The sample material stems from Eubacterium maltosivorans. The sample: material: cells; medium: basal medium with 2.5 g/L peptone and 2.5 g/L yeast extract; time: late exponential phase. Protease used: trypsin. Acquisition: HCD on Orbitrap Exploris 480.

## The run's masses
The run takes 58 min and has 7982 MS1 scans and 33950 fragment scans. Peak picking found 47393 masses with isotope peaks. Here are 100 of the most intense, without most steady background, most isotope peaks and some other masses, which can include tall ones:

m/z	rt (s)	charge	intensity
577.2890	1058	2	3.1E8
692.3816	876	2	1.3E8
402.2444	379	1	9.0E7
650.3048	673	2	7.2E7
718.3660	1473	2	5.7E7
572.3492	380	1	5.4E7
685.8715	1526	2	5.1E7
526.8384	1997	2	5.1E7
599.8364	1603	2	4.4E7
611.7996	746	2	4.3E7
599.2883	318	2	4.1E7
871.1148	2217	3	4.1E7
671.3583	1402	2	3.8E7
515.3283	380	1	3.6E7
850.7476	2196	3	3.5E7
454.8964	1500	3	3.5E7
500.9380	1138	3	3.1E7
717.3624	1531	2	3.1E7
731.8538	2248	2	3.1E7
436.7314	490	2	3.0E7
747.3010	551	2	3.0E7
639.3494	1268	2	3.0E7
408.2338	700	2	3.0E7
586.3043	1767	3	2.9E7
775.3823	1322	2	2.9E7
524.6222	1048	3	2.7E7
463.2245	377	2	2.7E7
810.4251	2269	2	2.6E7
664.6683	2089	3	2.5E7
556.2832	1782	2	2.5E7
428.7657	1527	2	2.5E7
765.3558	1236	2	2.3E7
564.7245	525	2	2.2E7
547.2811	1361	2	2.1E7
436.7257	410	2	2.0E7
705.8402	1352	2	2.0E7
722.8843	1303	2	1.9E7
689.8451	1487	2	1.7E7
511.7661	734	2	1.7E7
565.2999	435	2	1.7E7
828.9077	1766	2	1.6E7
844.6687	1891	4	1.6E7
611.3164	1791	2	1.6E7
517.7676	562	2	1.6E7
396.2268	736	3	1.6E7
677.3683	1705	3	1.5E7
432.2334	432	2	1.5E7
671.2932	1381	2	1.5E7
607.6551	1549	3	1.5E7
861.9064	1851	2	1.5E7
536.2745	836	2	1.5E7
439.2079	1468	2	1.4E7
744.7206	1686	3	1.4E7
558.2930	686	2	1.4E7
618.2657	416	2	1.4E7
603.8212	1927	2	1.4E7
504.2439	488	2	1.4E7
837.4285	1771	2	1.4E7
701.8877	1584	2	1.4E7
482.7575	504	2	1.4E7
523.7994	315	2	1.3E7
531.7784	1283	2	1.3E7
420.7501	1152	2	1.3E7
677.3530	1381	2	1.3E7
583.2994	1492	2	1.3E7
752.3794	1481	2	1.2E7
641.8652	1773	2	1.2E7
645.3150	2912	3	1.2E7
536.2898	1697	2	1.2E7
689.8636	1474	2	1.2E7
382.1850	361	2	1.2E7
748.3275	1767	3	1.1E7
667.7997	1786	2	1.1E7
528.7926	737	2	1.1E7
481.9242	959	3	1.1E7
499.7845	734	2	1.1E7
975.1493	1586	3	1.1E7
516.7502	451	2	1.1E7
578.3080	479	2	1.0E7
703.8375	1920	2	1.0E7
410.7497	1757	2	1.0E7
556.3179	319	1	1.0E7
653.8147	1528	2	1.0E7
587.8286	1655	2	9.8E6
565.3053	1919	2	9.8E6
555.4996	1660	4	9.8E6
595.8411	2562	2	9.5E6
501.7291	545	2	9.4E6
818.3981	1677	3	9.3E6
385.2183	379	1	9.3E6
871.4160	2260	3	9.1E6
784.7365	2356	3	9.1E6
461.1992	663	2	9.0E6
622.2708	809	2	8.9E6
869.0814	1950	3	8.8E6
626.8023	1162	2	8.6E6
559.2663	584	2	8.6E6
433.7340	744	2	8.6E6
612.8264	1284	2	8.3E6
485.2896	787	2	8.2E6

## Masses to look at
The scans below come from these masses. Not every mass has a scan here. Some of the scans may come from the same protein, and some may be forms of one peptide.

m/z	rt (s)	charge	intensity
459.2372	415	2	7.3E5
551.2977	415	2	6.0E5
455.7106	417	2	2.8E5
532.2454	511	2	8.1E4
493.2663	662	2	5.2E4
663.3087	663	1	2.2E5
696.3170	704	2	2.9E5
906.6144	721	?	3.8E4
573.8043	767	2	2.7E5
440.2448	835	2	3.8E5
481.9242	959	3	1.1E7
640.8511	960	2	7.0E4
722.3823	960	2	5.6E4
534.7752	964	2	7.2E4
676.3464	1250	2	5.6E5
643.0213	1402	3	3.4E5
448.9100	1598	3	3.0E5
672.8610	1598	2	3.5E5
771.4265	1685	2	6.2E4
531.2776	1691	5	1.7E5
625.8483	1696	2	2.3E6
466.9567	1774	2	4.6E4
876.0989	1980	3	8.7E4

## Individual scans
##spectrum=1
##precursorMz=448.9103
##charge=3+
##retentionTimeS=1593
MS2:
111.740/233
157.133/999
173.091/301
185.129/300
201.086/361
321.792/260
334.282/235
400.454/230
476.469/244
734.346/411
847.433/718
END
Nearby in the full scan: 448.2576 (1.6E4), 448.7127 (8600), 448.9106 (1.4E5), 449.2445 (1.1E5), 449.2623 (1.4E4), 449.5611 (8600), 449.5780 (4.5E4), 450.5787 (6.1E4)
Interpreted peaks: 734.346 [y6] | 847.433 [y7] | 185.129 [b2] | 157.133 [a2] | 173.091 [internal AE-CO] | 201.086 [internal AE]
Candidate: ALAEILTEHGYK (prob. 0.90)

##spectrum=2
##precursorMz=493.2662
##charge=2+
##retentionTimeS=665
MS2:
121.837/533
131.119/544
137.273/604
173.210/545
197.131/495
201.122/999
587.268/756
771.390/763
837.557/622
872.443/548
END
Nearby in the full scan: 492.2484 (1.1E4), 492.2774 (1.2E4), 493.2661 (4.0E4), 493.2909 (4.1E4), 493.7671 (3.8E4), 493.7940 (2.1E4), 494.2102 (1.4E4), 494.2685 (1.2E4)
Interpreted peaks: 587.268 [y5] | 771.390 [y7] | 872.443 [y8] | 197.131 [b2-H2O]
Candidate: ITAIMGSHR (prob. 0.90)

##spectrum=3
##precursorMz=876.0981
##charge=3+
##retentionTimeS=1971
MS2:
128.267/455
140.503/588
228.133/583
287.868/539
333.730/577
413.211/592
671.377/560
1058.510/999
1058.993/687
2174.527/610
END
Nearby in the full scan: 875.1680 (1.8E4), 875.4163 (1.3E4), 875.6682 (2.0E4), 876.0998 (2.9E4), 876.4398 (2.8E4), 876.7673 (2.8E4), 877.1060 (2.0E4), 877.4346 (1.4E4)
Interpreted peaks: 671.377 [y6] | 228.133 [b2] | 413.211 [b4]
Candidate: NLNAVPMGFVEISHTDETPALENK (prob. 0.60)

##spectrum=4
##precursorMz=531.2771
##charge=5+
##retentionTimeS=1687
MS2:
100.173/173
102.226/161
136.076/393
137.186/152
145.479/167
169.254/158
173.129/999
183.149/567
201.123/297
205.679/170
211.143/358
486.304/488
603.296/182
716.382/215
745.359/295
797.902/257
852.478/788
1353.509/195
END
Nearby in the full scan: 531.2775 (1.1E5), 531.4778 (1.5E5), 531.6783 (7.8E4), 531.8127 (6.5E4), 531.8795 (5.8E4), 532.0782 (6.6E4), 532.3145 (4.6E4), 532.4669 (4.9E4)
Interpreted peaks: 486.304 [y4] | 716.382 [y12²⁺] | 797.902 [y13²⁺] | 201.123 [b2] | 173.129 [a2] | 183.149 [internal IP-CO] | 211.143 [internal IP] | 136.076 [Y immonium]
Candidate: TVIDRTQMIYNLEDHSHIPNKK (prob. 0.60)

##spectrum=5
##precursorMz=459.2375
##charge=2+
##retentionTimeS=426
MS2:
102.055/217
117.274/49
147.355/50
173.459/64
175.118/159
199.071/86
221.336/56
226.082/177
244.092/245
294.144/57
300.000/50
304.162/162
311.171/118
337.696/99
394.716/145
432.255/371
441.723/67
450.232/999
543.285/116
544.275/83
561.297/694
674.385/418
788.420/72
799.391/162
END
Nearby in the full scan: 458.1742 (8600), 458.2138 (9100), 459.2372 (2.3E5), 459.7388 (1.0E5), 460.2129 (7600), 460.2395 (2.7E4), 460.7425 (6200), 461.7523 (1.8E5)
Interpreted peaks: 175.118 [y1] | 304.162 [y2] | 432.255 [y3] | 561.297 [y4] | 674.385 [y5] | 337.696 [y5²⁺] | 788.420 [y6] | 394.716 [y6²⁺] | 244.092 [b2] | 543.285 [y4-H2O] | 544.275 [y4-NH3] | 226.082 [b2-H2O] | 102.055 [a1] | 450.232 [precursor-H2O²⁺]
Candidate: ENIEKER (prob. 0.99)

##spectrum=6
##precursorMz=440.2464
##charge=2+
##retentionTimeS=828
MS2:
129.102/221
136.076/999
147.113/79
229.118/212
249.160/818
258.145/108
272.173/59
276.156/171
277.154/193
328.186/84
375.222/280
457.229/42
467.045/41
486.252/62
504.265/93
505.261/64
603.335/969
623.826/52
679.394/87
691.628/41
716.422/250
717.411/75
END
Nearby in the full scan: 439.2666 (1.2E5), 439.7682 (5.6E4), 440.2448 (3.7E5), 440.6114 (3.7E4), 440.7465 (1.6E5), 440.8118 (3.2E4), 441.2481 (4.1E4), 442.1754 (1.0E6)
Interpreted peaks: 147.113 [y1] | 276.156 [y2] | 375.222 [y3] | 504.265 [y4] | 603.335 [y5] | 716.422 [y6] | 277.154 [b2] | 505.261 [b4] | 129.102 [y1-H2O] | 258.145 [y2-H2O] | 486.252 [y4-H2O] | 249.160 [a2] | 229.118 [internal VE] | 328.186 [internal VEV] | 457.229 [internal VEVE] | 136.076 [Y immonium]
Candidate: YIVEVEK (prob. 0.99)

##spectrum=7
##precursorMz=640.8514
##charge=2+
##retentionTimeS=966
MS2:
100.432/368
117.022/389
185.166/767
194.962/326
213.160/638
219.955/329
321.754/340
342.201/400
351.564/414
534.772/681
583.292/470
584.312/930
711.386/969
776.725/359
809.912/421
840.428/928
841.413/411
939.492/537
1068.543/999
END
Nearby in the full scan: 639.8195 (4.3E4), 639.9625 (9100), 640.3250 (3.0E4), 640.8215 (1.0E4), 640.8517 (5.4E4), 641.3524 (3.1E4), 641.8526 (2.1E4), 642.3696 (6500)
Interpreted peaks: 583.292 [y5] | 711.386 [y6] | 840.428 [y7] | 939.492 [y8] | 1068.543 [y9] | 534.772 [y9²⁺] | 584.312 [y10²⁺] | 213.160 [b2] | 342.201 [b3] | 185.166 [a2]
Candidate: IVEVEKAHEAR (prob. 0.99)

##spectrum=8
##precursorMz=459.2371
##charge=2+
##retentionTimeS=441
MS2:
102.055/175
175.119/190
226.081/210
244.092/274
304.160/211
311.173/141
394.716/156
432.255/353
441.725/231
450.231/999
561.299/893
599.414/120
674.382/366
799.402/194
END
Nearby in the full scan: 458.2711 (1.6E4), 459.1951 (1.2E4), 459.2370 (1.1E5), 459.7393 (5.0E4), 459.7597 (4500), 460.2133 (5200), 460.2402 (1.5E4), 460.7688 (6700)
Same precursor as scan 5 and at about the same time. Recurring here: that scan's b2, y1, y2, y3, y4, y5 and y6²⁺.
Interpreted peaks: 175.119 [y1] | 304.160 [y2] | 432.255 [y3] | 561.299 [y4] | 674.382 [y5] | 394.716 [y6²⁺] | 244.092 [b2] | 226.081 [b2-H2O] | 102.055 [a1] | 450.231 [precursor-H2O²⁺]
Candidate: ENIEKER (prob. 0.99)

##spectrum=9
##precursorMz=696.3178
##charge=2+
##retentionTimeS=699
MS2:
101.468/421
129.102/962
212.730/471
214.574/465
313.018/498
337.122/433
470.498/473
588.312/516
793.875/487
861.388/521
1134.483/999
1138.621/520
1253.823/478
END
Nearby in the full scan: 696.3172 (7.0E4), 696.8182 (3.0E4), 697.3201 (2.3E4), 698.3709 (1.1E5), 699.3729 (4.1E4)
Interpreted peaks: 861.388 [y7] | 1134.483 [y10] | 129.102 [a2]
Candidate: GVTSGEDAELEER (prob. 0.60)

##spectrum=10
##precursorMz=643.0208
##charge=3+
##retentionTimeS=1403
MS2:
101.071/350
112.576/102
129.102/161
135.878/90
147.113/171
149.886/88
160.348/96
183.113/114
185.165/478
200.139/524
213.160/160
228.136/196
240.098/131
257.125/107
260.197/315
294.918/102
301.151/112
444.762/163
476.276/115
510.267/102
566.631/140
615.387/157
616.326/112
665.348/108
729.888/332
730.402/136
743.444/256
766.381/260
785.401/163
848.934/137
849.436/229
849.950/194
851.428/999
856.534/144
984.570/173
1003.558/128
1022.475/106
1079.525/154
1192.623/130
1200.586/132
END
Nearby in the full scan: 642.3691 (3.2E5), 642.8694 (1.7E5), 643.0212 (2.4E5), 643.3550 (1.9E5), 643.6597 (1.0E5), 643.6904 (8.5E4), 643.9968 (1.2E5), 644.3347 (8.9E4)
Interpreted peaks: 147.113 [y1] | 260.197 [y2] | 476.276 [y4] | 444.762 [y8²⁺] | 1003.558 [y9] | 616.326 [y11²⁺] | 729.888 [y14²⁺] | 213.160 [b2] | 129.102 [y1-H2O] | 785.401 [y15-NH3²⁺] | 848.934 [y16-H2O²⁺] | 849.436 [y16-NH3²⁺] | 1079.525 [b11-NH3] | 185.165 [a2] | 228.136 [internal GGI] | 101.071 [Q immonium]
Candidate: LVQQGGIEVDGNKITDIK (prob. 0.90)

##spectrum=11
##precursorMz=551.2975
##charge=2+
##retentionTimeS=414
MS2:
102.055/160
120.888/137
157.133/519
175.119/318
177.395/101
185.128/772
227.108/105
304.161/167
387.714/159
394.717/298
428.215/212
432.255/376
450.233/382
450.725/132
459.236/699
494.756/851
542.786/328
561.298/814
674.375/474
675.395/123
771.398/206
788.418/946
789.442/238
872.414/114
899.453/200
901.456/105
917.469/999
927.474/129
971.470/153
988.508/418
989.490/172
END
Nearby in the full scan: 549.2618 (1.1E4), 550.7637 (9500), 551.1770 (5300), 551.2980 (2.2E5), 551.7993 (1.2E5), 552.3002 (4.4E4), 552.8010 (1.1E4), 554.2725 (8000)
Relative to scan 5, the neutral mass is about 184.12 Da heavier. The two peak together, so the shorter may have broken off the longer in the ion source. Recurring here: that scan's y1, y2, y3, y4, y5, y6 and y6²⁺. Shifted by that mass: scan 5's b2 to 428.215 (b4 here).
Interpreted peaks: 175.119 [y1] | 304.161 [y2] | 432.255 [y3] | 561.298 [y4] | 674.375 [y5] | 788.418 [y6] | 394.717 [y6²⁺] | 917.469 [y7] | 459.236 [y7²⁺] | 988.508 [y8] | 494.756 [y8²⁺] | 185.128 [b2] | 428.215 [b4] | 927.474 [b8] | 771.398 [y6-NH3] | 899.453 [y7-H2O] | 450.233 [y7-H2O²⁺] | 450.725 [y7-NH3²⁺] | 971.470 [y8-NH3] | 157.133 [a2] | 542.786 [precursor-NH3²⁺] | 102.055 [E immonium]
Candidate: LAENIEKER (prob. 0.99)

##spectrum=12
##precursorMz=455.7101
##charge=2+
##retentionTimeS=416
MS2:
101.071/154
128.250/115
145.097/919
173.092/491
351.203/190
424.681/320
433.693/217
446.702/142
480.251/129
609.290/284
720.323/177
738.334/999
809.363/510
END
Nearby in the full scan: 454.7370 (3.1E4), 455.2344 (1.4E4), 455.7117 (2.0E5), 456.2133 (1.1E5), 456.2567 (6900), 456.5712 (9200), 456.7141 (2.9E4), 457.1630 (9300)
Interpreted peaks: 351.203 [y3] | 480.251 [y4] | 609.290 [y5] | 738.334 [y6] | 809.363 [y7] | 173.092 [b2] | 720.323 [y6-H2O] | 145.097 [a2] | 446.702 [precursor-H2O²⁺]
Candidate: TAEEEGFK (prob. 0.99)

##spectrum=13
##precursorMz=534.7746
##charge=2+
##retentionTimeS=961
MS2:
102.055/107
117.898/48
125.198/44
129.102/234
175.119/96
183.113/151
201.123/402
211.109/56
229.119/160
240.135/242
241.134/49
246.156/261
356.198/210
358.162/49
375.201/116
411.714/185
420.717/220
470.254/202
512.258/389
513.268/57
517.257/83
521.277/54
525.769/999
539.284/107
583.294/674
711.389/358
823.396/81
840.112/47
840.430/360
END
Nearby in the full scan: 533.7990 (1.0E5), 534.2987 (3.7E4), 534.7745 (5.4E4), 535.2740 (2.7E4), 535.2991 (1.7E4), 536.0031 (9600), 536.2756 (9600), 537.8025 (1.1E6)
Relative to scan 7, this peptide measures about 212.15 Da lighter. Recurring here: that scan's y5, y6 and y7.
Interpreted peaks: 175.119 [y1] | 246.156 [y2] | 375.201 [y3] | 512.258 [y4] | 583.294 [y5] | 711.389 [y6] | 356.198 [y6²⁺] | 840.430 [y7] | 420.717 [y7²⁺] | 470.254 [y8²⁺] | 229.119 [b2] | 358.162 [b3] | 823.396 [b7] | 411.714 [y7-H2O²⁺] | 211.109 [b2-H2O] | 539.284 [b5-H2O] | 102.055 [a1] | 201.123 [a2] | 525.769 [precursor-H2O²⁺]
Candidate: EVEKAHEAR (prob. 0.99)

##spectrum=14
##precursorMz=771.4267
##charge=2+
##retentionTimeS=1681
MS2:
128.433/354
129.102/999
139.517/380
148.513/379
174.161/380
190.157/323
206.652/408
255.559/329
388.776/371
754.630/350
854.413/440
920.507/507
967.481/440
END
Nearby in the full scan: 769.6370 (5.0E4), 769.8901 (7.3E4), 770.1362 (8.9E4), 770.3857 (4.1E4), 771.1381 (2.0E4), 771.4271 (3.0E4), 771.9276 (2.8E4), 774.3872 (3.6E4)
Interpreted peaks: 854.413 [y8] | 967.481 [y9]
Candidate: YKGLILGAPAYYGR (prob. 0.60)

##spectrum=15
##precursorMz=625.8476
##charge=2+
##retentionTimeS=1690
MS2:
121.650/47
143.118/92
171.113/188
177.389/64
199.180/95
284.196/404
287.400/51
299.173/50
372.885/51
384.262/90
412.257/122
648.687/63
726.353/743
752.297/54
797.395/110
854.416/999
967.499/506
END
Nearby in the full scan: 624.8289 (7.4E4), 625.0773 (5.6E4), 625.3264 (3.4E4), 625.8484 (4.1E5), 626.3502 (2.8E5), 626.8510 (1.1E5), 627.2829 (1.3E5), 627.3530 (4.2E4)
Interpreted peaks: 726.353 [y6] | 797.395 [y7] | 854.416 [y8] | 967.499 [y9] | 171.113 [b2] | 284.196 [b3] | 143.118 [a2]
Candidate: GLILGAPAYYGR (prob. 0.90)

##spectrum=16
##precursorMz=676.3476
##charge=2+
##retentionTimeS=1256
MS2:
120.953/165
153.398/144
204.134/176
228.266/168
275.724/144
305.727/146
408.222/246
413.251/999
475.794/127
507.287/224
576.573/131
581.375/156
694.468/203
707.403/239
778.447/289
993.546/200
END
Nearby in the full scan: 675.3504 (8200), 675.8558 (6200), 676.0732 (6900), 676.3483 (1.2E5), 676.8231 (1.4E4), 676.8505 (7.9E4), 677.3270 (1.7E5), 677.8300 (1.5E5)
Interpreted peaks: 204.134 [y2] | 408.222 [y4] | 507.287 [y5] | 707.403 [y7] | 778.447 [y8] | 993.546 [y10]
Candidate: AGTENTASIVGFGK (prob. 0.90)

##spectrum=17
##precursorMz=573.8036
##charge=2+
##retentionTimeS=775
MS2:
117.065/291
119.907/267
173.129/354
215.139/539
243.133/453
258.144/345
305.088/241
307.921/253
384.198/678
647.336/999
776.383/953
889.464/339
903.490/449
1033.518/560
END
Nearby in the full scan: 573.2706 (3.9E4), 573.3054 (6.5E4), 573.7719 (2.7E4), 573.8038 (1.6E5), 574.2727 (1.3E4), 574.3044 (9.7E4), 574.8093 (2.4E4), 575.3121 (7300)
Interpreted peaks: 647.336 [y6] | 776.383 [y7] | 889.464 [y8] | 1033.518 [y10] | 258.144 [b3] | 215.139 [internal LE-CO] | 243.133 [internal LE]
Candidate: LGSLEGSEINK (prob. 0.90)

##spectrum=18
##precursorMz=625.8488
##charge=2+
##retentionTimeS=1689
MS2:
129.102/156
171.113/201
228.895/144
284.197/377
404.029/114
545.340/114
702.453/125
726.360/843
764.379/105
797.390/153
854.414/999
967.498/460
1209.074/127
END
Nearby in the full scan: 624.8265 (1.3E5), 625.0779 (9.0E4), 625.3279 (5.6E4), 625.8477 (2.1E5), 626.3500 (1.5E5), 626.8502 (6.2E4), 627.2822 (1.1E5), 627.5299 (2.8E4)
The same precursor as scan 15 and at about the same time. The peaks in common include that scan's b2, b3, y6, y7, y8 and y9.
Interpreted peaks: 726.360 [y6] | 797.390 [y7] | 854.414 [y8] | 967.498 [y9] | 171.113 [b2] | 284.197 [b3]
Candidate: GLILGAPAYYGR (prob. 0.90)

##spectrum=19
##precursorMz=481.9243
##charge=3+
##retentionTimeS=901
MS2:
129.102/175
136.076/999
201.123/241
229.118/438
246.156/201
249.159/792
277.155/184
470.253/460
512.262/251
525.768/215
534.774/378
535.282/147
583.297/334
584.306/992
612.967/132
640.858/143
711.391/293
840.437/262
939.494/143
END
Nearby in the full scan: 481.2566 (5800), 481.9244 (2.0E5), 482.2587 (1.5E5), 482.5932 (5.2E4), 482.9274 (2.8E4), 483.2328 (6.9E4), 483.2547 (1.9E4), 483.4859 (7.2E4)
Compared with scan 7, the neutral mass is about 163.06 Da heavier. The two peak together, so the shorter may have broken off the longer in the ion source. The peaks in common include that scan's y5, y6, y7, y8, y9²⁺ and y10²⁺.
Interpreted peaks: 246.156 [y2] | 512.262 [y4] | 583.297 [y5] | 711.391 [y6] | 840.437 [y7] | 939.494 [y8] | 470.253 [y8²⁺] | 534.774 [y9²⁺] | 584.306 [y10²⁺] | 640.858 [y11²⁺] | 277.155 [b2] | 535.282 [b9²⁺] | 525.768 [y9-H2O²⁺] | 249.159 [a2] | 201.123 [internal VE-CO] | 229.118 [internal VE] | 136.076 [Y immonium]
Candidate: YIVEVEKAHEAR (prob. 0.99)

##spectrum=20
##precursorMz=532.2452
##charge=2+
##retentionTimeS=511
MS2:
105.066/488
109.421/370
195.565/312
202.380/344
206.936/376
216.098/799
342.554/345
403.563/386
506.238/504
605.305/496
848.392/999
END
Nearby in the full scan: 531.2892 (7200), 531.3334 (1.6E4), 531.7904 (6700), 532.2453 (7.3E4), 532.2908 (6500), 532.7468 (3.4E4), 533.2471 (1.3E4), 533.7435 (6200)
Interpreted peaks: 506.238 [y4] | 605.305 [y5] | 848.392 [y7] | 216.098 [b2]
Candidate: SQNEVEAMR (prob. 0.90)

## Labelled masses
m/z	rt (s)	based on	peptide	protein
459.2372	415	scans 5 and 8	ENIEKER	Rubrerythrin family protein (A0A4P9C8N2)
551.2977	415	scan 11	LAENIEKER	Rubrerythrin family protein (A0A4P9C8N2)
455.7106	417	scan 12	TAEEEGFK	Rubrerythrin family protein (A0A4P9C8N2)
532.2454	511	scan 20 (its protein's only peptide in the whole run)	SQNEVEAMR	map (rests on one peptide)
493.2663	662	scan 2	ITAIMGSHR	Flavodoxin family protein (A0A4P9C9L5)
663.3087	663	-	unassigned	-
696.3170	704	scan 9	GVTSGEDAELEER (uncertain)	trpE, if the peptide is right
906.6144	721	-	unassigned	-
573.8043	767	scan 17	LGSLEGSEINK	tyrS
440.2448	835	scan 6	YIVEVEK	Rubrerythrin family protein (A0A4P9C8N2)
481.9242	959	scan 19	YIVEVEKAHEAR	Rubrerythrin family protein (A0A4P9C8N2)
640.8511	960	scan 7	IVEVEKAHEAR	Rubrerythrin family protein (A0A4P9C8N2)
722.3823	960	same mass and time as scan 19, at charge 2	YIVEVEKAHEAR	Rubrerythrin family protein (A0A4P9C8N2)
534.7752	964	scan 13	EVEKAHEAR	Rubrerythrin family protein (A0A4P9C8N2)
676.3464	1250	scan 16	AGTENTASIVGFGK	nifS
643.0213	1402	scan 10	LVQQGGIEVDGNKITDIK	tyrS
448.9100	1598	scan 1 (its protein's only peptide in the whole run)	ALAEILTEHGYK	XRE family transcriptional regulator (A0A4P9C6M6) (rests on one peptide)
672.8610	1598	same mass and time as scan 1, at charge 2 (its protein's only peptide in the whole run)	ALAEILTEHGYK	XRE family transcriptional regulator (A0A4P9C6M6) (rests on one peptide)
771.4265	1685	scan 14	YKGLILGAPAYYGR (uncertain)	FprA family A-type flavoprotein (A0A4P9C991), if the peptide is right
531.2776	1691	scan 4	TVIDRTQMIYNLEDHSHIPNKK (uncertain)	Flavodoxin family protein (A0A4P9C9L5), if the peptide is right
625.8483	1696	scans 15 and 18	GLILGAPAYYGR	FprA family A-type flavoprotein (A0A4P9C991)
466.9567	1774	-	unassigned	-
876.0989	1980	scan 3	NLNAVPMGFVEISHTDETPALENK (uncertain)	Flavodoxin family protein (A0A4P9C9L5), if the peptide is right

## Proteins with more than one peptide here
- Scans 5, 6, 7, 8, 11, 12, 13 and 19: 7 peptides of Rubrerythrin family protein (CPZ25_011190, A0A4P9C8N2). These scans cover residues 116-123, 131-142 and 146-154 of its 199 residues.
- Scans 10 and 17: 2 peptides of Tyrosine--tRNA ligase (tyrS, A0A4P9C8D3). These scans cover residues 279-289 and 363-380 of its 408 residues.